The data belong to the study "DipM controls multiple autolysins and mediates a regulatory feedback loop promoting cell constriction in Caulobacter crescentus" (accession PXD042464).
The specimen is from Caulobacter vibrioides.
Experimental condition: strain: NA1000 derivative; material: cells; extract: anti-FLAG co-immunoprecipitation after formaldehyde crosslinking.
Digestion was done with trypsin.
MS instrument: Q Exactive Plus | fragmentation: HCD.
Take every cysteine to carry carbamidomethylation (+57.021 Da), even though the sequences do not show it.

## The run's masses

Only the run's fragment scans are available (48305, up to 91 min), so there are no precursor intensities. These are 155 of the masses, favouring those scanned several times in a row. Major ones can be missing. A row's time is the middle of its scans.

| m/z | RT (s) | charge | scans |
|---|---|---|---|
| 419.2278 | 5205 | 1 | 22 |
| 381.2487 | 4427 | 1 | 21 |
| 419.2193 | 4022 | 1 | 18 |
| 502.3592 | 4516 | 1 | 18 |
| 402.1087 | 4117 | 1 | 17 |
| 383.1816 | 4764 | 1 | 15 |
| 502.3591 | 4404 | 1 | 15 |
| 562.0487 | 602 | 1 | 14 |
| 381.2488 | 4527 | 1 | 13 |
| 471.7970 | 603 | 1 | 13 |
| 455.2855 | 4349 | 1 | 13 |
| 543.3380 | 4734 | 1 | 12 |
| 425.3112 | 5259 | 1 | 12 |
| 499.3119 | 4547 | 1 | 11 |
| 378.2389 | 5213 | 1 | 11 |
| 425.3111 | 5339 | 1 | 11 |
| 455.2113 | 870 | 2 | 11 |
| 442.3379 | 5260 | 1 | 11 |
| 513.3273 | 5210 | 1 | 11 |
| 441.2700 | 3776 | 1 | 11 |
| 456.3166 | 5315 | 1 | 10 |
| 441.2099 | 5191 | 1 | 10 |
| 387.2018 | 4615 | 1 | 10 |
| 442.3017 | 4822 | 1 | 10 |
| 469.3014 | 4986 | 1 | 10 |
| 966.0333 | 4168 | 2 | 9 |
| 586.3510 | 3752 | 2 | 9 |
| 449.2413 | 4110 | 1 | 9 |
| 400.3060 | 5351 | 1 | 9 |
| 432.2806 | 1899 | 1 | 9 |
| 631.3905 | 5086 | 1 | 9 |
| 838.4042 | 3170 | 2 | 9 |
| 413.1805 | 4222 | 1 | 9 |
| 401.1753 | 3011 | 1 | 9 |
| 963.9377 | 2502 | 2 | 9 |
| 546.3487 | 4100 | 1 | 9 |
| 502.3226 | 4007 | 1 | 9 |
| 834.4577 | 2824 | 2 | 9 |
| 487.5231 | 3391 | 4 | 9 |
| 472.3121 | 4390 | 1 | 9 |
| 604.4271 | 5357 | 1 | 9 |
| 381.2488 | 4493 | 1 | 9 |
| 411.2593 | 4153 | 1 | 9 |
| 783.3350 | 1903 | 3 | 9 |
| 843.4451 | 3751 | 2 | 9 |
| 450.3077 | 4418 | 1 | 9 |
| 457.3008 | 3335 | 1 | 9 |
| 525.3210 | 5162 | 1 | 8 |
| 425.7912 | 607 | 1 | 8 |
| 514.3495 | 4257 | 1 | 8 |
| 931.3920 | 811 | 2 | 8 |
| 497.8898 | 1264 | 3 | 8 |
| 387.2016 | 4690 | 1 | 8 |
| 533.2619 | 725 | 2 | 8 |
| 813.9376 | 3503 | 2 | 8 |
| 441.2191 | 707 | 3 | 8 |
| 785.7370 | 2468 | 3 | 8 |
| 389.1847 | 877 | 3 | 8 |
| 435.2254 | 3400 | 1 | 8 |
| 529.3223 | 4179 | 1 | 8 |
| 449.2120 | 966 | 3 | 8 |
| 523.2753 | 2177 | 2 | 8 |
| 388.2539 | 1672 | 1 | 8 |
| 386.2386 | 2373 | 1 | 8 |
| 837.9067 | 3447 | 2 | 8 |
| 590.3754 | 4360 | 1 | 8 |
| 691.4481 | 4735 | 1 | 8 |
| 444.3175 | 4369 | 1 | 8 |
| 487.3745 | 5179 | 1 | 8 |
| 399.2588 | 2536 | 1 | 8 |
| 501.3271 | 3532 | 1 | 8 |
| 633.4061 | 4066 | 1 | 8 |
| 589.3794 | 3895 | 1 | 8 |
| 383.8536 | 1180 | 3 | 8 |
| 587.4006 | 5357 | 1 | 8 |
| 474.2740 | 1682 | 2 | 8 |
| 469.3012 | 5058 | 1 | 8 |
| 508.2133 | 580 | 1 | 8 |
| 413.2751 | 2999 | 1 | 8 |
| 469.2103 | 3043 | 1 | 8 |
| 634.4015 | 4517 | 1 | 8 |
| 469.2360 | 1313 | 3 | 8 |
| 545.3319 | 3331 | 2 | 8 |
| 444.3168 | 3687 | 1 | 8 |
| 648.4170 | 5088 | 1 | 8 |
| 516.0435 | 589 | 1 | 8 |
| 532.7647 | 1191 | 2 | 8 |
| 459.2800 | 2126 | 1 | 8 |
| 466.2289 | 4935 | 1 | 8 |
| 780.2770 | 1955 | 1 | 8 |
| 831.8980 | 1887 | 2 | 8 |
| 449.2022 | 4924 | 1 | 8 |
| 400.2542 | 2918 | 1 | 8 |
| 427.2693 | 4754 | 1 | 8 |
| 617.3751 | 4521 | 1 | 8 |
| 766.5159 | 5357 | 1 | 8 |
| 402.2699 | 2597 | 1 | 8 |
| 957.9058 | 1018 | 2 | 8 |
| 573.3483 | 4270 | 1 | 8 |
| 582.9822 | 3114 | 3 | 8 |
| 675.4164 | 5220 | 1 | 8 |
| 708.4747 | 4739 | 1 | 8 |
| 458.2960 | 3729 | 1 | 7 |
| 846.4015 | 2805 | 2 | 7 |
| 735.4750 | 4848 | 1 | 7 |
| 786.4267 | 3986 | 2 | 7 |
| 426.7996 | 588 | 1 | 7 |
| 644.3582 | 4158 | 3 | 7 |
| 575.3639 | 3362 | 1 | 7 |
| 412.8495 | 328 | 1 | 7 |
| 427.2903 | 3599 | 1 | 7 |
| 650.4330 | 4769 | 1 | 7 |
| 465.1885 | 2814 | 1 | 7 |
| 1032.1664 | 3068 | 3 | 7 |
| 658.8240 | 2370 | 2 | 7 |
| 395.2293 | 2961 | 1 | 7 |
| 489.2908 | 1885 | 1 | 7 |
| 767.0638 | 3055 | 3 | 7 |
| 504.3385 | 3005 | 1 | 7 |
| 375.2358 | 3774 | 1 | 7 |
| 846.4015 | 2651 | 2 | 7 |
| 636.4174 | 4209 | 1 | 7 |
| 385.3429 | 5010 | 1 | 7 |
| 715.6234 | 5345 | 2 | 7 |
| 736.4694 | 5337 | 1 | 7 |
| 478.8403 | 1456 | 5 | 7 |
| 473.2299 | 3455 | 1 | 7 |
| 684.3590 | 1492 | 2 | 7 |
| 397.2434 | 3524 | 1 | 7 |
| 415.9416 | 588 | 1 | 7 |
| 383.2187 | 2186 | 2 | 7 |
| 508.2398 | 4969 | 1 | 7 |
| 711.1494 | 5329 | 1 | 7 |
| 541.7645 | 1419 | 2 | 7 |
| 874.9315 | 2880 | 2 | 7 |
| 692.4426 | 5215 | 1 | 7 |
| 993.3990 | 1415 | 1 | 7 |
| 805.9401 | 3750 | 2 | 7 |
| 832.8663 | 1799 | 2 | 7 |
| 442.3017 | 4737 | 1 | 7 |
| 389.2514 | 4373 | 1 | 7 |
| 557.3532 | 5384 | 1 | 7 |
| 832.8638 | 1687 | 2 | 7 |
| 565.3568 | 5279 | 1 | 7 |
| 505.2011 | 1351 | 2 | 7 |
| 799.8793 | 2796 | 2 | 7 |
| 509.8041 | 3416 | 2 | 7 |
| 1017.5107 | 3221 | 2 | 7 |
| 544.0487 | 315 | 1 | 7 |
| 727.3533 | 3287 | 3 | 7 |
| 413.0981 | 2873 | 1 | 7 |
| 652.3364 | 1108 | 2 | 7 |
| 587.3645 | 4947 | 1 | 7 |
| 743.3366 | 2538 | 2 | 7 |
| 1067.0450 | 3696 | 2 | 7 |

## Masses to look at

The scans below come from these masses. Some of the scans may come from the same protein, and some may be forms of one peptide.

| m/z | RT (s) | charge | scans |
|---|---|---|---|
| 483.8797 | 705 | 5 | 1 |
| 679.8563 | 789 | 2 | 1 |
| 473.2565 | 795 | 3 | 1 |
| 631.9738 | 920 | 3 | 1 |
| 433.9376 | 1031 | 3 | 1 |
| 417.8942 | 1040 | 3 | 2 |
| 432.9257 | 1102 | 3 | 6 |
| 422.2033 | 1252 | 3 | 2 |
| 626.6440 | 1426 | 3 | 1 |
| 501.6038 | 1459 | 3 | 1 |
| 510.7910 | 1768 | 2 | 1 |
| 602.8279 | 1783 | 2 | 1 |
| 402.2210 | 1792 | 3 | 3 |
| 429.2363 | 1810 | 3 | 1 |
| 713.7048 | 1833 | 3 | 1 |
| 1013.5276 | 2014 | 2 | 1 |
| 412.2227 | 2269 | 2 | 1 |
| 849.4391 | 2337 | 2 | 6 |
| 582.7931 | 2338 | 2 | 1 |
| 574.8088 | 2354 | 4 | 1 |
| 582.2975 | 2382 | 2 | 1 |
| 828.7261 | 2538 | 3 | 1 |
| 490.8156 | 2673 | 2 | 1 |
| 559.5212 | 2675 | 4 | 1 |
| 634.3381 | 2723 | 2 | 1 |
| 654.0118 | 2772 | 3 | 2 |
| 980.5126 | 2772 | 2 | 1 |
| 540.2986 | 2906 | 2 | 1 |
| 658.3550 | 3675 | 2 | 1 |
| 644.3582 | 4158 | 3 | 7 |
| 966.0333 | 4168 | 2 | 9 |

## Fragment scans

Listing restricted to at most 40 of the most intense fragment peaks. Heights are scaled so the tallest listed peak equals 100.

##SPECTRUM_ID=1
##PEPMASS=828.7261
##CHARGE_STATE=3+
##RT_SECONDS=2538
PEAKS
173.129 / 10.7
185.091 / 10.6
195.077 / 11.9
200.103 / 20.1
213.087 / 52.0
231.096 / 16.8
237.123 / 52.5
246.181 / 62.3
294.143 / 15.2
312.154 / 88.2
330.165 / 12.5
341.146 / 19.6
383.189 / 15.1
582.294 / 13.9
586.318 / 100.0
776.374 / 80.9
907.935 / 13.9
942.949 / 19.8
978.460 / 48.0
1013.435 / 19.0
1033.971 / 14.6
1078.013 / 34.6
Peaks accounted for:
y2	246.181
y6	586.318
y14^2+	776.374
y17^2+	942.949
y18^2+	978.460
y20^2+	1078.013
b2	231.096
b3	330.165
y19-17^2+	1033.971
b2-18	213.087
b3-18	312.154
b4-18	383.189
b6-18	582.294
int. AQ	200.103
int. PGAD	341.146
Potential peptides:
- ETVAQAAFDPYRDAEYAPGADVK (good, 90%)
From: Choline dehydrogenase (CCNA_02725, A0A0H3CBD0)

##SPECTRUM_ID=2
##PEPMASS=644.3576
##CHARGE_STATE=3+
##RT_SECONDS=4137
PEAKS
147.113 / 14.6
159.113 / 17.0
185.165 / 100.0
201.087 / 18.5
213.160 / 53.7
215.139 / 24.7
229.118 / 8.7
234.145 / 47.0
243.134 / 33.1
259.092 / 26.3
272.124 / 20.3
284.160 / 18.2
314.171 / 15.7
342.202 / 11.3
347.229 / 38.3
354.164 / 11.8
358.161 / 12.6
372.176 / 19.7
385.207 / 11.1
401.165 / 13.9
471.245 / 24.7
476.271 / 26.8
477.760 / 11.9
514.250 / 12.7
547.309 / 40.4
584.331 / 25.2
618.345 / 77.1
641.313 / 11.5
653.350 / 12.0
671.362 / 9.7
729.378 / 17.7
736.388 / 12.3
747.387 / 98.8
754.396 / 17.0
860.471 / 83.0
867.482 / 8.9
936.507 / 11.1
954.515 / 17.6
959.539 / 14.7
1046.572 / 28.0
Peaks accounted for:
y1	147.113
y2	234.145
y3	347.229
y4	476.271
y5	547.309
y6	618.345
y7	747.387
y8	860.471
y9	959.539
y10	1046.572
b2	213.160
b3	342.202
b4	471.245
b5	584.331
b6	671.362
y7-18	729.378
b6-18	653.350
b7-18	754.396
b8-18	867.482
b9-18	954.515
a2	185.165
int. EA	201.087
int. TL	215.139
int. VE	229.118
int. EL	243.134
int. EE	259.092
int. EAA	272.124
int. LEA	314.171
int. EEL-18	354.164
int. VEE	358.161
int. EEL	372.176
int. LEAA	385.207
int. EAAE	401.165
Potential peptides:
- LVEELSTLSVLEAAELSK (firm, 99%)
From: Large ribosomal subunit protein bL12 (rplL, B8GZW2)

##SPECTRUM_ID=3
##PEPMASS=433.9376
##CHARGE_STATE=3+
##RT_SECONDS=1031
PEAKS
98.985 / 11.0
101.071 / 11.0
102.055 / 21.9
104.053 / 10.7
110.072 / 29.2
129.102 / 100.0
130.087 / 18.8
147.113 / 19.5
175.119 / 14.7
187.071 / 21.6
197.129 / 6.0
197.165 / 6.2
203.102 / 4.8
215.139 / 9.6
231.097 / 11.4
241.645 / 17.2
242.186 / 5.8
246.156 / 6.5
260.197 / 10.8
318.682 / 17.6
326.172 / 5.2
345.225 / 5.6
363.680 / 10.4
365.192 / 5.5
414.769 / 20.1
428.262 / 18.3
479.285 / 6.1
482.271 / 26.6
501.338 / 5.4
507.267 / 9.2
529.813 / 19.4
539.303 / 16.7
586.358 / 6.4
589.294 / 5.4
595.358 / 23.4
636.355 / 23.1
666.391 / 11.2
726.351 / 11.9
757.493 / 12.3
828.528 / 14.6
Peaks accounted for:
y1	147.113
y2	260.197
y4	501.338
y7	757.493
y8	828.528
y8^2+	414.769
y9^2+	479.285
y10^2+	529.813
y11^2+	586.358
b2	242.186
y1-18	129.102
y1-17	130.087
prec-17^3+	428.262
Imm-Q	101.071
Imm-E	102.055
Potential peptides:
- KLTEAGAKIQIK (firm, 99%)
From: Large ribosomal subunit protein bL12 (rplL, B8GZW2)
Probably co-isolated: LRPDLAPGHVAR/3 at m/z 434.59, with y1 175.119, y2 246.156, y3 345.225, b4 482.271, y5 539.303, b5 595.358, y6 636.355, b6 666.391

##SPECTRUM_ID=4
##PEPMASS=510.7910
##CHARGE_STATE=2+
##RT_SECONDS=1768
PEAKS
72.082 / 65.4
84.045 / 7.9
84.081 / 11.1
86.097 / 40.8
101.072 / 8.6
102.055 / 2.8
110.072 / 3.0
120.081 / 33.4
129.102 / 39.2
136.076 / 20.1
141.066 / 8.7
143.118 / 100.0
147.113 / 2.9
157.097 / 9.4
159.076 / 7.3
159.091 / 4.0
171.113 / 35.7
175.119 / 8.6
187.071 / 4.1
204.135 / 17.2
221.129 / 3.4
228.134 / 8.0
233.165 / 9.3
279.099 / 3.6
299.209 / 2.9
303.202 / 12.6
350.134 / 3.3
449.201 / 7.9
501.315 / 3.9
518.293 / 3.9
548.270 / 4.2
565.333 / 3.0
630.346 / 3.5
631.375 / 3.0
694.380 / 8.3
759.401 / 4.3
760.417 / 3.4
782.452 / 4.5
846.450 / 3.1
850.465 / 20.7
Peaks accounted for:
y1	147.113
y2	204.135
y3	303.202
y5	565.333
y6	694.380
y8	850.465
b2	171.113
b3	228.134
y1-18	129.102
a2	143.118
int. VG	157.097
int. GVEY	449.201
Imm-V	72.082
Imm-E-18	84.045
Imm-K-17	84.081
Imm-E	102.055
Imm-Y	136.076
Potential peptides:
- AVGVEYVVGK (firm, 99%)
From: Choline dehydrogenase (CCNA_02725, A0A0H3CBD0)

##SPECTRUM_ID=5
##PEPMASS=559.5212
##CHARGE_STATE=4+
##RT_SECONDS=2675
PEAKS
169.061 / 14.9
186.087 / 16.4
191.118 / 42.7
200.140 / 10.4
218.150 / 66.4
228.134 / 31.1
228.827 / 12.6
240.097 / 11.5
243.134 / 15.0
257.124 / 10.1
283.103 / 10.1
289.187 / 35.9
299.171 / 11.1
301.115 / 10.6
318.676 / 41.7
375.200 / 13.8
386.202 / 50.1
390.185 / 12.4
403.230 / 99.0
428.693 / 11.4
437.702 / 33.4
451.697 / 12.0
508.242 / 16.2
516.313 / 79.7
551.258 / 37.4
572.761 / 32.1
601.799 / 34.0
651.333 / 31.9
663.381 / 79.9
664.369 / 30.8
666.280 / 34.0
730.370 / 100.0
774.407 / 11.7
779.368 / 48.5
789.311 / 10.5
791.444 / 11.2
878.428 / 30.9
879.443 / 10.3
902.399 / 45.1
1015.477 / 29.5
Peaks accounted for: nothing assigned
Potential peptides: unassigned

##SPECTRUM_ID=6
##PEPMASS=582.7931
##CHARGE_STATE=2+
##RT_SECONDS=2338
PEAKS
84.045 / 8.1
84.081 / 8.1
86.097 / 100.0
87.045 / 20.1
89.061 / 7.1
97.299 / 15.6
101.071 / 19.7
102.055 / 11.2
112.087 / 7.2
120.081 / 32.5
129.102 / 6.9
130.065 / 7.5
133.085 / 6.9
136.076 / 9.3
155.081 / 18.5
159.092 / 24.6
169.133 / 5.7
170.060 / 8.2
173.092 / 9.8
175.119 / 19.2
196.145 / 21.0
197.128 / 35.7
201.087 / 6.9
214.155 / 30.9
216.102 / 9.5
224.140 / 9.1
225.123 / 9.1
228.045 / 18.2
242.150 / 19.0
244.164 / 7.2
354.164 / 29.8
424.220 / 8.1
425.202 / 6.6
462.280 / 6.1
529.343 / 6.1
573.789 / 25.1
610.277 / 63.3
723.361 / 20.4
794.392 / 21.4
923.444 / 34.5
Peaks accounted for:
y1	175.119
y5	610.277
y6	723.361
y7	794.392
y8	923.444
b2	242.150
b2-18	224.140
b2-17	225.123
b3-17	354.164
b4-18	424.220
b4-17	425.202
a1	101.071
a2	214.155
prec-18^2+	573.789
int. EA-28	173.092
int. EA	201.087
Imm-E-18	84.045
Imm-L/I	86.097
Imm-E	102.055
Imm-R-17	112.087
Imm-F	120.081
Potential peptides:
- QLEALGFACR (firm, 99%)
From: Succinyl-diaminopimelate desuccinylase (dapE, B8GYE7)

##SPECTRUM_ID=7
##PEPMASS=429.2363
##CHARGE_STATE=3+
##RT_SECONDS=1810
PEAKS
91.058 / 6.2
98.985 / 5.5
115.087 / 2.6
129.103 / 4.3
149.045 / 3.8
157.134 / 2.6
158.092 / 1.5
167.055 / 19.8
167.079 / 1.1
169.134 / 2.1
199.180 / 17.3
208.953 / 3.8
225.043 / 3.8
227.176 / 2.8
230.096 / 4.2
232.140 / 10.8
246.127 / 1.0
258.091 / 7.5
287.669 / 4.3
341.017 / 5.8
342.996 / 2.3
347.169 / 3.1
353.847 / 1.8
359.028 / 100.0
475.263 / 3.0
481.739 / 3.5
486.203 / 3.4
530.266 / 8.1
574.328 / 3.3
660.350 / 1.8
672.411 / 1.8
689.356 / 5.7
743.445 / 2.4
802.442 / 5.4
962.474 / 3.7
Peaks accounted for:
y2	232.140
y3	347.169
y4	475.263
y5	574.328
y5^2+	287.669
y6	689.356
y7	802.442
y8	962.474
y8^2+	481.739
y9^2+	530.266
y9^3+	353.847
b2	227.176
y1-17	158.092
a2	199.180
int. PCLD	486.203
Potential peptides:
- IIPCLDVKDGR (firm, 99%)
From: Imidazole glycerol phosphate synthase subunit HisF (hisF, B8GW15)

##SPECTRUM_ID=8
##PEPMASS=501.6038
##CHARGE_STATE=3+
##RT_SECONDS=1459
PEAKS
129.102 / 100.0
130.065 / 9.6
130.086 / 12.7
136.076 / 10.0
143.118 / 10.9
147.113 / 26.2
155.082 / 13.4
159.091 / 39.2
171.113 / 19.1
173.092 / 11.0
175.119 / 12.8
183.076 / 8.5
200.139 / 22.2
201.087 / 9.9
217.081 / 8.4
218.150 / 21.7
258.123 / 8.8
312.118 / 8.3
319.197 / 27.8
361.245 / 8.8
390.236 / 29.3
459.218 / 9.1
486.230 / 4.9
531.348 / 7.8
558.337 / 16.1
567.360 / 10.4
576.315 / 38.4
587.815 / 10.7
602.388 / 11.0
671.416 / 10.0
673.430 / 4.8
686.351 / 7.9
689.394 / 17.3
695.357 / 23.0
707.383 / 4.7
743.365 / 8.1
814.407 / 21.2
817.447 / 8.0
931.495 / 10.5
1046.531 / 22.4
Peaks accounted for:
y1	147.113
y2	218.150
y3	319.197
y4	390.236
y5	576.315
y6	689.394
y8	817.447
y9	931.495
y10	1046.531
y11^2+	587.815
y14^2+	695.357
b2	171.113
b7	686.351
b8	743.365
b9	814.407
y1-18	129.102
y1-17	130.086
y2-18	200.139
a2	143.118
int. AT-18	155.082
int. AT	173.092
int. WA	258.123
Imm-W	159.091
Potential peptides:
- IGSAKDNGAIWATAK (firm, 99%)
From: Flagellin FljM (fljM, O52529) (or a close relative)

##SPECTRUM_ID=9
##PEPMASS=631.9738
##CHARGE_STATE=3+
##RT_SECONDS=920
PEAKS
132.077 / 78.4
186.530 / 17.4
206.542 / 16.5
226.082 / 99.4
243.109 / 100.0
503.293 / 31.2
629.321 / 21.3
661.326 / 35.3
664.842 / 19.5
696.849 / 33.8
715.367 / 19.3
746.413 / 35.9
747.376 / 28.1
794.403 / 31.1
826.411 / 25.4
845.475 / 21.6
Peaks accounted for:
y4	503.293
y6	746.413
y7	845.475
y12^2+	661.326
y13^2+	696.849
y14^2+	747.376
y16^2+	826.411
b2	243.109
y16-64^2+	794.403
b2-17	226.082
Potential peptides:
- NQSATAGSM(ox)NAVKDSLQR (good, 90%)
From: Flagellin FljM (fljM, O52529)

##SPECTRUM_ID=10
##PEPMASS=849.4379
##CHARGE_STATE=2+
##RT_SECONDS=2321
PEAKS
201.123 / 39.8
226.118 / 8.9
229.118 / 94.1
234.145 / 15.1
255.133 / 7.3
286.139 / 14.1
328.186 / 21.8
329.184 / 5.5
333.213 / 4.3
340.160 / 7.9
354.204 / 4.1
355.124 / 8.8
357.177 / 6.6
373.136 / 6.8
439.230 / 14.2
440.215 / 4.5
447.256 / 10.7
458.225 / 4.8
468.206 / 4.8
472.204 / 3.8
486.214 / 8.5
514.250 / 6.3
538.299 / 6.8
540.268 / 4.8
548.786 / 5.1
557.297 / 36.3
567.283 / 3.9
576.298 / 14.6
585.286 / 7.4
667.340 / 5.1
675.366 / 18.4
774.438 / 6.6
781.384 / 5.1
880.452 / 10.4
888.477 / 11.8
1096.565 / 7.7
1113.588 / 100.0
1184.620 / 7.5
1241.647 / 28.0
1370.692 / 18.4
Peaks accounted for:
y2	234.145
y3	333.213
y4	447.256
y5	576.298
y6	675.366
y7	774.438
y8	888.477
y10	1113.588
y10^2+	557.297
y11	1184.620
y12	1241.647
y13	1370.692
b2	229.118
b3	328.186
b5	514.250
b6	585.286
y10-17	1096.565
y10-17^2+	548.786
a2	201.123
int. PQ	226.118
int. VEG	286.139
int. PQN	340.160
int. VEGA	357.177
int. PQNV	439.230
int. PQNVV	538.299
int. PQNVVE	667.340
Potential peptides:
- DLVEGAPQNVVENVSK (firm, 99%)
From: Large ribosomal subunit protein bL12 (rplL, B8GZW2)

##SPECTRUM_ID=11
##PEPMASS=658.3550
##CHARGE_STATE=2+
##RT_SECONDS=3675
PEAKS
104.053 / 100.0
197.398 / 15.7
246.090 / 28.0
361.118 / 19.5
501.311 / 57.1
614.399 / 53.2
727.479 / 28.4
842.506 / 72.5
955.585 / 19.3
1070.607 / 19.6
Peaks accounted for:
y5	501.311
y6	614.399
y7	727.479
y8	842.506
y9	955.585
y10	1070.607
b2	246.090
b3	361.118
Imm-M	104.053
Potential peptides:
- MNDLDLIIAAAR (firm, 99%)
From: 3'-phosphoadenosine-5'-phosphosulfate (PAPS) 3'-phosphatase family protein (CCNA_00310, A0A0H3C399)

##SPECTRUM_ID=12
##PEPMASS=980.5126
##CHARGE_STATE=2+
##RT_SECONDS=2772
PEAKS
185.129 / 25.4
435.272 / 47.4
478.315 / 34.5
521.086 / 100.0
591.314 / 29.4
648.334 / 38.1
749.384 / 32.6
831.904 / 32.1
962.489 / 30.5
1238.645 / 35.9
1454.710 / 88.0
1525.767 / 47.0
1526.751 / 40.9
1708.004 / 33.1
Peaks accounted for:
y5	591.314
y6	648.334
y7	749.384
y10	962.489
y12	1238.645
y14	1454.710
y15	1525.767
y16^2+	831.904
b2	185.129
b4	435.272
Potential peptides:
- ALLHASELYAAATGPEFAK (firm, 99%)
From: Dihydrolipoyl dehydrogenase (CCNA_00346, A0A0H3C3C8)

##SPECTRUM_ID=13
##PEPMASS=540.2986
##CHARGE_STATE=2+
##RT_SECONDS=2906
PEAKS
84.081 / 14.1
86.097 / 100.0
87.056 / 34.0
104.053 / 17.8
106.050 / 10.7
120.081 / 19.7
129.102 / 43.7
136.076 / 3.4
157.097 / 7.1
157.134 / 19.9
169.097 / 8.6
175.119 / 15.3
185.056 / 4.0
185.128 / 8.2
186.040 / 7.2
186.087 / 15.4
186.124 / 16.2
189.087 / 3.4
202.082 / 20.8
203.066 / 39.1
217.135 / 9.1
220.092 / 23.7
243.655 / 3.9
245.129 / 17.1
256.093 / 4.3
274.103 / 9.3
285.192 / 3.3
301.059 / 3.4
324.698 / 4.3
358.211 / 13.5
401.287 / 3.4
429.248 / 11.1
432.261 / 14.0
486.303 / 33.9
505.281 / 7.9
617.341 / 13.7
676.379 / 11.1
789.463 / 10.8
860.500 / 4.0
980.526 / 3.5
Peaks accounted for:
y1	106.050
y2	220.092
y9	980.526
b2	157.097
b3	285.192
b4	432.261
b6	676.379
b7	789.463
b8	860.500
y2-18	202.082
y2-17	203.066
y3-17	274.103
a2	129.102
int. LA-28	157.134
int. LA	185.128
int. AN	186.087
int. GK	186.124
int. FP-28	217.135
int. FP	245.129
int. PFL	358.211
int. PFLA	429.248
int. FPFL	505.281
Imm-K-17	84.081
Imm-L/I	86.097
Imm-N	87.056
Imm-F	120.081
Potential peptides:
- VGKFPFLANS (firm, 99%)
From: Dihydrolipoyl dehydrogenase (CCNA_00346, A0A0H3C3C8)

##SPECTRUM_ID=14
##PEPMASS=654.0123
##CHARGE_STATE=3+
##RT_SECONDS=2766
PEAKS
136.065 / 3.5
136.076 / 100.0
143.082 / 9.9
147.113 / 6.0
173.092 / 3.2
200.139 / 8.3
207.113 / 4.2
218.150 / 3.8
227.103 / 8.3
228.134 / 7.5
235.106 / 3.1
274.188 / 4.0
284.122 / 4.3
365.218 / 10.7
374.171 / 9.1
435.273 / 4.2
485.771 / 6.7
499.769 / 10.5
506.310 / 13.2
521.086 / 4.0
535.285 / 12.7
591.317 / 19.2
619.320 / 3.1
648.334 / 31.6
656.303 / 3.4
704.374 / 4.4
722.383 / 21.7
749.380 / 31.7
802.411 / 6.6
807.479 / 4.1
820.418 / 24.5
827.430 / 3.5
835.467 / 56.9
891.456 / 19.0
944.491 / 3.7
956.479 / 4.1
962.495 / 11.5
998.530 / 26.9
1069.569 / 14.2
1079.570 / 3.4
The same neutral mass as scan 12, at another charge and at about the same time. The peaks in common include that scan's b4, y5, y6, y7 and y10.
Peaks accounted for:
y1	147.113
y2	218.150
y3	365.218
y5	591.317
y6	648.334
y7	749.380
y8	820.418
y9	891.456
y10	962.495
b4	435.273
b5	506.310
b7	722.383
b8	835.467
b9	998.530
b9^2+	499.769
b10	1069.569
b10^2+	535.285
y2-18	200.139
y8-18	802.411
y10-18	944.491
b7-18	704.374
int. AA	143.082
int. AT	173.092
int. YA-28	207.113
int. PE	227.103
int. YA	235.106
int. GPE	284.122
int. PEF	374.171
Imm-Y	136.076
Potential peptides:
- ALLHASELYAAATGPEFAK (firm, 99%)
From: Dihydrolipoyl dehydrogenase (CCNA_00346, A0A0H3C3C8)

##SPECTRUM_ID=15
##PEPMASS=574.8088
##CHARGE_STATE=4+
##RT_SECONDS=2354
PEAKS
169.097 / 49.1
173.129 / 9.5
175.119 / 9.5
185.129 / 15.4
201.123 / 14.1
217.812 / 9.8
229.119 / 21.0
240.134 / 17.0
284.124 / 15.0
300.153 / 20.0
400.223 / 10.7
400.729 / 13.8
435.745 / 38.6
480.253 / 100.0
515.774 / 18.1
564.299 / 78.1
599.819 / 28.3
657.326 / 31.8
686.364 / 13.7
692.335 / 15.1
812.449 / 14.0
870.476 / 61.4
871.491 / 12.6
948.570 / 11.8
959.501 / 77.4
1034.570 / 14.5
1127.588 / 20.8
Peaks accounted for:
y1	175.119
y5	692.335
y8	959.501
y8^2+	480.253
y9^2+	515.774
y10	1127.588
y10^2+	564.299
y11^2+	599.819
y12^2+	657.326
b6	686.364
b7^2+	400.223
b8	870.476
b8^2+	435.745
b2-17	169.097
int. SL-28	173.129
int. LA	185.129
int. SL	201.123
int. ID	229.119
int. APA	240.134
int. DAP	284.124
int. AID	300.153
Potential peptides:
- KGHYSLLAIDAPAPAVKEMER (firm, 99%)
From: Small ribosomal subunit protein bS6 (rpsF, B8GVN6)

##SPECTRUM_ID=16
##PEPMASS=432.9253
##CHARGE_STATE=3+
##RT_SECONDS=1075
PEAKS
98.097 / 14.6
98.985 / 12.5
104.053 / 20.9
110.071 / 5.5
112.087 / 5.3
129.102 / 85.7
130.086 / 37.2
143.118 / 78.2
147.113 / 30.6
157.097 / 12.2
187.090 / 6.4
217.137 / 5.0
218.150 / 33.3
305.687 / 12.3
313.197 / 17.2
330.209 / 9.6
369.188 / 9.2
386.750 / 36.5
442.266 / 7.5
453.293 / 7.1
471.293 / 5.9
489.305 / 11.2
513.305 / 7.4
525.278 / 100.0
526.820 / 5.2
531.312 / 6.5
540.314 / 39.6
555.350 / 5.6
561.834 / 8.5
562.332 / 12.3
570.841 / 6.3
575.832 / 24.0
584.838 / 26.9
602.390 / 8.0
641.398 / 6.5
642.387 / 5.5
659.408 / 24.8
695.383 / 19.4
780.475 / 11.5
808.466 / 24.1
Peaks accounted for:
y1	147.113
y2	218.150
y4	489.305
y5	602.390
y6	659.408
y6^2+	330.209
y7^2+	386.750
y10^2+	570.841
b2	157.097
b3	313.197
b5	525.278
b7	695.383
b8	808.466
b10^2+	540.314
b11^2+	575.832
y1-17	130.086
y4-18	471.293
y6-18	641.398
y6-17	642.387
y10-18^2+	561.834
y10-17^2+	562.332
b10-18^2+	531.312
a2	129.102
a8	780.475
int. RPD	369.188
int. GLK(me)E	442.266
Imm-R-17	112.087
Potential peptides:
- GVRPDLGLK(me)EAK (tentative, 60%)
- GVRPDLGLKE(me)AK (speculative, 30%)
Localization is not certain.
From: Large ribosomal subunit protein bL12 (rplL, B8GZW2)

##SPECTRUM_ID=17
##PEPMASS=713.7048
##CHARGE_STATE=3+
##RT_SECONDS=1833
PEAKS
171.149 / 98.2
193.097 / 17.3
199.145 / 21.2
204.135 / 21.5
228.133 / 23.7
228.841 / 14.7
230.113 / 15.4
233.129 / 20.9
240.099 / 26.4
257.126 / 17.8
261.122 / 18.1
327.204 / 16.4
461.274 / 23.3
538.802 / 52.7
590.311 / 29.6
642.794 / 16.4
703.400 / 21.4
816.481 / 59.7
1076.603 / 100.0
Peaks accounted for:
y2	204.135
y4	461.274
y5	590.311
y6	703.400
y7	816.481
y9	1076.603
y9^2+	538.802
b2	199.145
b3	327.204
a2	171.149
int. VQ	228.133
int. PY-28	233.129
int. QQ	257.126
int. PY	261.122
Potential peptides:
- VVQQGYATSEPYLIEKEGK (good, 90%)
From: ABC transporter substrate-binding protein (CCNA_02716, A0A0H3CCW7)

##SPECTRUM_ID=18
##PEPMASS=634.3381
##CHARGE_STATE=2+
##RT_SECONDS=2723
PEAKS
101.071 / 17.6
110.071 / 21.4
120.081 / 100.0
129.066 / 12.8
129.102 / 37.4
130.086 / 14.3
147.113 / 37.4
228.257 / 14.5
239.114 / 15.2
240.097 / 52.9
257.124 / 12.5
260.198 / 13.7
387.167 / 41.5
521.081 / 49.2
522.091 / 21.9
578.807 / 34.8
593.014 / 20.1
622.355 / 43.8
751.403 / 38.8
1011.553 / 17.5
Peaks accounted for:
y1	147.113
y2	260.198
y6	622.355
y7	751.403
y9	1011.553
b2	257.124
y1-18	129.102
y1-17	130.086
b2-18	239.114
b2-17	240.097
b3-17	387.167
a1	101.071
int. GA	129.066
Imm-F	120.081
Potential peptides:
- QQFLESGAFLK (firm, 99%)
From: Choline dehydrogenase (CCNA_02725, A0A0H3CBD0)

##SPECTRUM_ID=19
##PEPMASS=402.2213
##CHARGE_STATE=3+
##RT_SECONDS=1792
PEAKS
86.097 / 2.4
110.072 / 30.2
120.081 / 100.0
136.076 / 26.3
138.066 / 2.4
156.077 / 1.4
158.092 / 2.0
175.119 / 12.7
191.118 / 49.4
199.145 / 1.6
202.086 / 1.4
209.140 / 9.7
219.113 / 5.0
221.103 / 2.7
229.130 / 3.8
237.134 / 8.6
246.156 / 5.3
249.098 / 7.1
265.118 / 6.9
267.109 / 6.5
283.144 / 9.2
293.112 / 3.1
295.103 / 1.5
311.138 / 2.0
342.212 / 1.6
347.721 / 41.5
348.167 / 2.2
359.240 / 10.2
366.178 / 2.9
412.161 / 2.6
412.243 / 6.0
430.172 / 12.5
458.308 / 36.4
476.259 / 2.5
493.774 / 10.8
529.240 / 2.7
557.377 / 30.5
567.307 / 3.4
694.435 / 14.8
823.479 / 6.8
Peaks accounted for:
y1	175.119
y2	246.156
y3	359.240
y4	458.308
y5	557.377
y6	694.435
y6^2+	347.721
y7	823.479
y7^2+	412.243
y8^2+	493.774
y9^2+	567.307
b2	219.113
y1-17	158.092
y2-17	229.130
y3-17	342.212
a2	191.118
int. VV	199.145
int. HV-28	209.140
int. HV	237.134
int. EH-18	249.098
int. YE-28	265.118
int. EH	267.109
int. FY-28	283.144
int. YE	293.112
int. FY	311.138
int. EHV-18	348.167
int. EHV	366.178
int. YEH-18	412.161
int. YEH	430.172
int. YEHV	529.240
Imm-L/I	86.097
Imm-H	110.072
Imm-F	120.081
Imm-Y	136.076
Potential peptides:
- AFYEHVVIAR (firm, 99%)
From: Small ribosomal subunit protein bS6 (rpsF, B8GVN6)

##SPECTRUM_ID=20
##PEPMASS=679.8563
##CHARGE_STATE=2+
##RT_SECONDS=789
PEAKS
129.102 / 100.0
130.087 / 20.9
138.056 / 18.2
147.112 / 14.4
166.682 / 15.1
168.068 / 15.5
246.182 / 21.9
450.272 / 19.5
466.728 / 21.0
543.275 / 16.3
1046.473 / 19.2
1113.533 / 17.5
Peaks accounted for:
y1	147.112
y2	246.182
y4	450.272
y8^2+	466.728
b10	1113.533
y1-18	129.102
y1-17	130.087
Potential peptides:
- AKINHETDGFVK (good, 90%)
From: Dihydrolipoyl dehydrogenase (CCNA_00346, A0A0H3C3C8)

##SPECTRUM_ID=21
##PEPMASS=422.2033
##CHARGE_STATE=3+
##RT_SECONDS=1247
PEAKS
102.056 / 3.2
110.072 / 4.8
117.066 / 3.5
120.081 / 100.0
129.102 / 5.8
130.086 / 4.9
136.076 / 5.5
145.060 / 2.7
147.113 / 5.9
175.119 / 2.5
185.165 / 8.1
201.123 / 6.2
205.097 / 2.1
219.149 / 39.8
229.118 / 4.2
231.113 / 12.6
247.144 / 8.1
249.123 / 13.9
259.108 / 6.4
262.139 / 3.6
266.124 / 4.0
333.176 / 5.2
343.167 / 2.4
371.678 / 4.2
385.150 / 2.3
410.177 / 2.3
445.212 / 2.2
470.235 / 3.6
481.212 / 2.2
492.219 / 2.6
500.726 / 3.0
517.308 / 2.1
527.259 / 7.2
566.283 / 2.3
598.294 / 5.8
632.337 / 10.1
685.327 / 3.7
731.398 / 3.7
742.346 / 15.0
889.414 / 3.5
Peaks accounted for:
y1	147.113
y2	262.139
y3	333.176
y4	470.235
y5	527.259
y6	598.294
y7	685.327
y7^2+	343.167
y8	742.346
y8^2+	371.678
y9	889.414
y9^2+	445.212
b2	247.144
y1-18	129.102
y1-17	130.086
y10-18^2+	500.726
a2	219.149
int. GS-28	117.066
int. GS	145.060
int. VE-28	201.123
int. FG	205.097
int. VE	229.118
int. AGH	266.124
Imm-E	102.056
Imm-H	110.072
Imm-F	120.081
Potential peptides:
- FVEFGSAGHADK (firm, 99%)
From: Fructose-1,6-bisphosphate aldolase (CCNA_03360, A0A0H3CBD8)

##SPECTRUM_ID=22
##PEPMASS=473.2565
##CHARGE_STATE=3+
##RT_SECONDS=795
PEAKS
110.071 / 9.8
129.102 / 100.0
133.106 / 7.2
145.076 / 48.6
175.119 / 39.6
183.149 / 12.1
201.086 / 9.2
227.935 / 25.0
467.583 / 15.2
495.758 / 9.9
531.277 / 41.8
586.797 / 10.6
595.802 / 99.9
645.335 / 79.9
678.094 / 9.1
Peaks accounted for:
y1	175.119
y8^2+	495.758
y9^2+	531.277
y10^2+	595.802
y11^2+	645.335
y10-18^2+	586.797
prec-17^3+	467.583
int. EA	201.086
Potential peptides:
- KVEAAEQVMTRR (good, 90%)
From: ABC transporter ATP-binding protein (CCNA_01769, A0A0H3C913)

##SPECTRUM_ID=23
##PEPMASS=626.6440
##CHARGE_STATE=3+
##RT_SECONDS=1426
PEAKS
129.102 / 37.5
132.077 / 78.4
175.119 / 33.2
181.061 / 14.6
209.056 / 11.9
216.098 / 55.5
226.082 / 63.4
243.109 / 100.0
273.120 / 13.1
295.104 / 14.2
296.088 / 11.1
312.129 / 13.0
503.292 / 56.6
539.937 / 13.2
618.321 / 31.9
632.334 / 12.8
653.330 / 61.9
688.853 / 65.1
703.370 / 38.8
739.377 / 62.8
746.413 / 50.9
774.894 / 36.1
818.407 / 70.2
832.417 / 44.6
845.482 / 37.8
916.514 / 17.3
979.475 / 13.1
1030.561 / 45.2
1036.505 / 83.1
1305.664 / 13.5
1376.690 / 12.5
Relative to scan 9, the neutral mass is about 15.99 Da lighter. Recurring here: scan 9's b2, y4, y6 and y7. Moved by the same mass, divided by the ion's charge: scan 9's y12^2+ to 653.330, y13^2+ to 688.853, y14^2+ to 739.377, y16^2+ to 818.407.
Peaks accounted for:
y1	175.119
y4	503.292
y5	618.321
y6	746.413
y7	845.482
y8	916.514
y9	1030.561
y12	1305.664
y12^2+	653.330
y13	1376.690
y13^2+	688.853
y14^2+	739.377
y15^2+	774.894
y16^2+	818.407
b2	243.109
b2-17	226.082
b3-18	312.129
int. QS	216.098
Potential peptides:
- NQSATAGSMNAVKDSLQR (firm, 99%)
From: Flagellin FljM (fljM, O52529)

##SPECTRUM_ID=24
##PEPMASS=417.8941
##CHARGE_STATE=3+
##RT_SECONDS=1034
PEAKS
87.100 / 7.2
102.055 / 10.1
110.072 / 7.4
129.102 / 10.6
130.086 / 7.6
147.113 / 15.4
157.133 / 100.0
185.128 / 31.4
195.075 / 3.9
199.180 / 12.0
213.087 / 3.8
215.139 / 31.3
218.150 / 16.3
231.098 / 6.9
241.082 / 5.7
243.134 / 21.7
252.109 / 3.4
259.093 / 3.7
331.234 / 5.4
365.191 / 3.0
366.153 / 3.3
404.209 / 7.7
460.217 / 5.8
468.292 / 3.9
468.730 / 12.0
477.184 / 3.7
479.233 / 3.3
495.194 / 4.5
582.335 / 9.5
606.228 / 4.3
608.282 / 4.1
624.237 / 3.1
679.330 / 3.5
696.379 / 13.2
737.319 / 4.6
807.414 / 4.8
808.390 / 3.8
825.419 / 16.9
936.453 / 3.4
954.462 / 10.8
Peaks accounted for:
y1	147.113
y2	218.150
y3	331.234
y4	468.292
y6	582.335
y7	696.379
y8	825.419
y9	954.462
b2	185.128
y1-18	129.102
y1-17	130.086
y8-18	807.414
y8-17	808.390
y8-18^2+	404.209
y9-18	936.453
y9-18^2+	468.730
a2	157.133
int. IE-28	215.139
int. EE-28	231.098
int. EE-18	241.082
int. IE	243.134
int. GGH	252.109
int. EE	259.093
int. GGHI	365.191
int. NGGH	366.153
Imm-E	102.055
Imm-H	110.072
Potential peptides:
- ALIEENGGHIAK (firm, 99%)
From: Small ribosomal subunit protein bS6 (rpsF, B8GVN6)

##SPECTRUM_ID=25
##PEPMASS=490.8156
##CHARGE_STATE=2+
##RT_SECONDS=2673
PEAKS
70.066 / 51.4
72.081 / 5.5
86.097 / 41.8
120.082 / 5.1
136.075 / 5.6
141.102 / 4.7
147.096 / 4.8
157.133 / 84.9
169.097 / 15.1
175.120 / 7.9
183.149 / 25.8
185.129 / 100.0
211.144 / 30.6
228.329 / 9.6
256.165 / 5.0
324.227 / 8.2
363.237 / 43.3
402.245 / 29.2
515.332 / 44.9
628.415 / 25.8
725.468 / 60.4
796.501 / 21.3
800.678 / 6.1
Peaks accounted for:
y1	175.120
y3	402.245
y4	515.332
y5	628.415
y6	725.468
y6^2+	363.237
y7	796.501
b2	185.129
b3	256.165
a2	157.133
int. AP-28	141.102
int. AP	169.097
int. PL-28	183.149
int. PL	211.144
int. PLI	324.227
Imm-P	70.066
Imm-L/I	86.097
Potential peptides:
- ALAPLILNR (firm, 99%)
From: 3'-phosphoadenosine-5'-phosphosulfate (PAPS) 3'-phosphatase family protein (CCNA_00310, A0A0H3C399)

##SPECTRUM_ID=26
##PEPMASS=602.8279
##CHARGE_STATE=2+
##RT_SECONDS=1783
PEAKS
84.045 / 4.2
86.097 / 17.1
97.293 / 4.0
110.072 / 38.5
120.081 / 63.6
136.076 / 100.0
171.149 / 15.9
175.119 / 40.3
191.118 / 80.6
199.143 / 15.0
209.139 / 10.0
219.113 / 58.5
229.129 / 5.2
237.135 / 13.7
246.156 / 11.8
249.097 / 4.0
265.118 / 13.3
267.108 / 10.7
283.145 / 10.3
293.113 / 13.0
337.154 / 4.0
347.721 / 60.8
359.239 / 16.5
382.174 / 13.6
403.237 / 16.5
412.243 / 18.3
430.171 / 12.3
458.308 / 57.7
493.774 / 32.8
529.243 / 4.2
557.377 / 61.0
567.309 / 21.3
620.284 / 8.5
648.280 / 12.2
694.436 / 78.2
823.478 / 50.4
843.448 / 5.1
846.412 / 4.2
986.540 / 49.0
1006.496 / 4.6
Same neutral mass as scan 19, at another charge and at about the same time. The peaks in common include scan 19's y4, y5, y6, y6^2+, y7, y7^2+, y8^2+ and y9^2+.
Peaks accounted for:
y1	175.119
y2	246.156
y3	359.239
y4	458.308
y5	557.377
y6	694.436
y6^2+	347.721
y7	823.478
y7^2+	412.243
y8	986.540
y8^2+	493.774
y9^2+	567.309
b2	219.113
b3	382.174
b5	648.280
b7	846.412
y2-17	229.129
y7-18^2+	403.237
a2	191.118
a5	620.284
int. VV-28	171.149
int. VV	199.143
int. HV-28	209.139
int. HV	237.135
int. EH-18	249.097
int. YE-28	265.118
int. EH	267.108
int. YE	293.113
int. YEH	430.171
int. YEHV	529.243
Imm-E-18	84.045
Imm-L/I	86.097
Imm-H	110.072
Imm-F	120.081
Imm-Y	136.076
Potential peptides:
- AFYEHVVIAR (firm, 99%)
From: Small ribosomal subunit protein bS6 (rpsF, B8GVN6)

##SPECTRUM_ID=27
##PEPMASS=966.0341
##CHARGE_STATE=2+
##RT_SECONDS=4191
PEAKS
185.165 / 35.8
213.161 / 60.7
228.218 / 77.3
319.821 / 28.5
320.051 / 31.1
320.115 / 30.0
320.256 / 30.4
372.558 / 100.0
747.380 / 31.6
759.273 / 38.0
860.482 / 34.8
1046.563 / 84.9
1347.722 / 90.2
Same neutral mass as scan 2, at another charge. Shared peaks include that scan's b2, y7 and y10.
Peaks accounted for:
y7	747.380
y10	1046.563
y13	1347.722
b2	213.161
a2	185.165
Potential peptides:
- LVEELSTLSVLEAAELSK (good, 90%)
From: Large ribosomal subunit protein bL12 (rplL, B8GZW2)

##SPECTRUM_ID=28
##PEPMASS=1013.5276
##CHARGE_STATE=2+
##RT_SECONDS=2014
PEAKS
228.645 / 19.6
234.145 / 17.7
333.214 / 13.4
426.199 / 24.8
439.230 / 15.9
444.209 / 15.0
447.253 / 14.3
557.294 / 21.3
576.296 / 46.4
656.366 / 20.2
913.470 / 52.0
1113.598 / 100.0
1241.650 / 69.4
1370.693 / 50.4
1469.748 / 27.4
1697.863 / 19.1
Against scan 10, this peptide measures about 328.18 Da heavier. Shared peaks include scan 10's y2, y3, y4, y5, y10, y12 and y13. Shifted by that mass: that scan's b2 to 557.294 (b5 here), b3 to 656.366 (b6 here), b6 to 913.470 (b9 here).
Peaks accounted for:
y2	234.145
y3	333.214
y4	447.253
y5	576.296
y10	1113.598
y12	1241.650
y13	1370.693
y14	1469.748
y16	1697.863
b4	444.209
b5	557.294
b6	656.366
b9	913.470
b4-18	426.199
int. PQNV	439.230
Potential peptides:
- EAKDLVEGAPQNVVENVSK (firm, 99%)
From: Large ribosomal subunit protein bL12 (rplL, B8GZW2)

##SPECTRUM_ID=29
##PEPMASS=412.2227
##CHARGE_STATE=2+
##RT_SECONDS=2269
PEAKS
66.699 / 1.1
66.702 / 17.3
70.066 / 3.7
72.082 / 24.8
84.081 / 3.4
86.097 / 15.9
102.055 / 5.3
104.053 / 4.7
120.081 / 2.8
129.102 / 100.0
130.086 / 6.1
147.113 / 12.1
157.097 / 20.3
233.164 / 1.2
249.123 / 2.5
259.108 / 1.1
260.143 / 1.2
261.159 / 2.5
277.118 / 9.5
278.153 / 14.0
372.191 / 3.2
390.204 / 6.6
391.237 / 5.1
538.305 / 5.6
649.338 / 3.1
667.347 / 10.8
Peaks accounted for:
y1	147.113
y2	278.153
y3	391.237
y4	538.305
y5	667.347
b2	157.097
y1-17	130.086
y2-18	260.143
y5-18	649.338
a2	129.102
int. FL-28	233.164
int. EF-28	249.123
int. EF-18	259.108
int. FL	261.159
int. EF	277.118
int. EFL-18	372.191
int. EFL	390.204
Imm-V	72.082
Imm-K-17	84.081
Imm-L/I	86.097
Imm-E	102.055
Imm-M	104.053
Imm-F	120.081
Potential peptides:
- GVEFLMK (firm, 99%)
From: Dihydrolipoyl dehydrogenase (CCNA_00346, A0A0H3C3C8)

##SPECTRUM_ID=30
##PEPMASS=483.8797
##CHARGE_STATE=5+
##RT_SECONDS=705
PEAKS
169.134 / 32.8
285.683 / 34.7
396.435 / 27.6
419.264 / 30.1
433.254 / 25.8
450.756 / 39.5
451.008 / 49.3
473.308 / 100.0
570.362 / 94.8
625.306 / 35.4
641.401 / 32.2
Peaks accounted for:
y4	473.308
y5	570.362
y5^2+	285.683
y6	641.401
y8^2+	419.264
Potential peptides:
- QAVKPTQVSREPEKPVAPPTKK (tentative, 60%)
From: ABC transporter ATP-binding protein (CCNA_01769, A0A0H3C913), if the peptide is right

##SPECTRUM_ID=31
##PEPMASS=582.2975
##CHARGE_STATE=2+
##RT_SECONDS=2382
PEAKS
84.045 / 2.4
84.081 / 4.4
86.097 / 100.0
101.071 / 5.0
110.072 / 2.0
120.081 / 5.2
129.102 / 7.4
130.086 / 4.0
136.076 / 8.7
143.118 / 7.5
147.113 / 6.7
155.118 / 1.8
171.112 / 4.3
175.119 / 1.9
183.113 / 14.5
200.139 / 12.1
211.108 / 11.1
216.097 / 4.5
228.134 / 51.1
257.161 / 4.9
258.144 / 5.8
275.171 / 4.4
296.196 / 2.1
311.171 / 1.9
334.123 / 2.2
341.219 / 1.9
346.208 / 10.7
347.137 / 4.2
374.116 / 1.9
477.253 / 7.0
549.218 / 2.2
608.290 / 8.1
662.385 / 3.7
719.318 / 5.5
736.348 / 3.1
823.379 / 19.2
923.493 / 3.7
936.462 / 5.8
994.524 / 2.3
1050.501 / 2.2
Peaks accounted for:
y1	147.113
y2	275.171
y3	346.208
y4	477.253
y5	608.290
y6	736.348
y7	823.379
y8	936.462
y9	1050.501
b2	228.134
b3	341.219
y1-18	129.102
y1-17	130.086
y2-18	257.161
y2-17	258.144
y6-17	719.318
b2-17	211.108
a2	200.139
int. SQ	216.097
int. MMA	334.123
int. SQM	347.137
Imm-Q-17	84.045
Imm-K-17	84.081
Imm-L/I	86.097
Imm-Q	101.071
Potential peptides:
- LNLSQMMAQK (firm, 99%)
From: Dihydrolipoyl dehydrogenase (CCNA_00346, A0A0H3C3C8)

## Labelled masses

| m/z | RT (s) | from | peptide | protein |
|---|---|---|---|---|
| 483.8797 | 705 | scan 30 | QAVKPTQVSREPEKPVAPPTKK (uncertain) | ABC transporter ATP-binding protein (A0A0H3C913), if the peptide is right |
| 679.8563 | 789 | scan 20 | AKINHETDGFVK | Dihydrolipoyl dehydrogenase (A0A0H3C3C8) |
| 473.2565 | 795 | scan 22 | KVEAAEQVMTRR | ABC transporter ATP-binding protein (A0A0H3C913) |
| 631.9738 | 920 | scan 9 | NQSATAGSM(ox)NAVKDSLQR | fljM |
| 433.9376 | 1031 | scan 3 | KLTEAGAKIQIK | rplL |
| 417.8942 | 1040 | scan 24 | ALIEENGGHIAK | rpsF |
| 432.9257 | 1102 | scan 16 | GVRPDLGLK(me)EAK (site uncertain) | rplL |
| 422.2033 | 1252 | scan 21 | FVEFGSAGHADK | Fructose-1,6-bisphosphate aldolase (A0A0H3CBD8) |
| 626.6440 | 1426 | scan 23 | NQSATAGSMNAVKDSLQR | fljM |
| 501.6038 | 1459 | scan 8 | IGSAKDNGAIWATAK | fljM (or a close relative) |
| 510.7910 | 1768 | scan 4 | AVGVEYVVGK | Choline dehydrogenase (A0A0H3CBD0) |
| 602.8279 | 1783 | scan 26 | AFYEHVVIAR | rpsF |
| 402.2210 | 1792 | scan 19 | AFYEHVVIAR | rpsF |
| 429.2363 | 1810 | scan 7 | IIPCLDVKDGR | hisF |
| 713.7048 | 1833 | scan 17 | VVQQGYATSEPYLIEKEGK | ABC transporter substrate-binding protein (A0A0H3CCW7) |
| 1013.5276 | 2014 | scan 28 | EAKDLVEGAPQNVVENVSK | rplL |
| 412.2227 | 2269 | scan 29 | GVEFLMK | Dihydrolipoyl dehydrogenase (A0A0H3C3C8) |
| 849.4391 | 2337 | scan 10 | DLVEGAPQNVVENVSK | rplL |
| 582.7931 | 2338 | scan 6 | QLEALGFACR | dapE |
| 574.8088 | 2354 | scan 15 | KGHYSLLAIDAPAPAVKEMER | rpsF |
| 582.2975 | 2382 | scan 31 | LNLSQMMAQK | Dihydrolipoyl dehydrogenase (A0A0H3C3C8) |
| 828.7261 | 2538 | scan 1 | ETVAQAAFDPYRDAEYAPGADVK | Choline dehydrogenase (A0A0H3CBD0) |
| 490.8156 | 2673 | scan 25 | ALAPLILNR | 3'-phosphoadenosine-5'-phosphosulfate (PAPS) 3'-phosphatase family protein (A0A0H3C399) |
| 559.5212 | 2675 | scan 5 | unknown | - |
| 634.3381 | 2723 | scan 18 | QQFLESGAFLK | Choline dehydrogenase (A0A0H3CBD0) |
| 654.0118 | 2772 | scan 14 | ALLHASELYAAATGPEFAK | Dihydrolipoyl dehydrogenase (A0A0H3C3C8) |
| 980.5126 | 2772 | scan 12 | ALLHASELYAAATGPEFAK | Dihydrolipoyl dehydrogenase (A0A0H3C3C8) |
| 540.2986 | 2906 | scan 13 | VGKFPFLANS | Dihydrolipoyl dehydrogenase (A0A0H3C3C8) |
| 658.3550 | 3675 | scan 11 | MNDLDLIIAAAR | 3'-phosphoadenosine-5'-phosphosulfate (PAPS) 3'-phosphatase family protein (A0A0H3C399) |
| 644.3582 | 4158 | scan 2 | LVEELSTLSVLEAAELSK | rplL |
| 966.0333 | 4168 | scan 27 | LVEELSTLSVLEAAELSK | rplL |

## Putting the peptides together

- Scans 1, 4 and 18: 3 peptides of Choline dehydrogenase (CCNA_02725, A0A0H3CBD0). These scans cover residues 231-240, 339-349 and 432-454 of its 555 residues.
- Scans 2, 3, 10, 16, 27 and 28: 5 peptides of Large ribosomal subunit protein bL12 (rplL, B8GZW2). These scans cover residues 7-24, 80-107 and 116-127 of its 127 residues.
- Scans 8, 9 and 23: 2 peptides of Flagellin FljM (fljM, O52529). These scans cover residues 39-71 of its 273 residues. 1 of the peptides could also come from a close relative.
- Scans 11 and 25: 2 peptides of 3'-phosphoadenosine-5'-phosphosulfate (PAPS) 3'-phosphatase family protein (CCNA_00310, A0A0H3C399). These scans cover residues 1-12 and 244-252 of its 259 residues.
- Scans 12, 13, 14, 20, 29 and 31: 5 peptides of Dihydrolipoyl dehydrogenase (CCNA_00346, A0A0H3C3C8). These scans cover residues 52-70, 79-88, 98-104, 376-385 and 387-398 of its 466 residues.
- Scans 15, 19, 24 and 26: 3 peptides of Small ribosomal subunit protein bS6 (rpsF, B8GVN6). These scans cover residues 2-11, 28-39 and 57-77 of its 126 residues.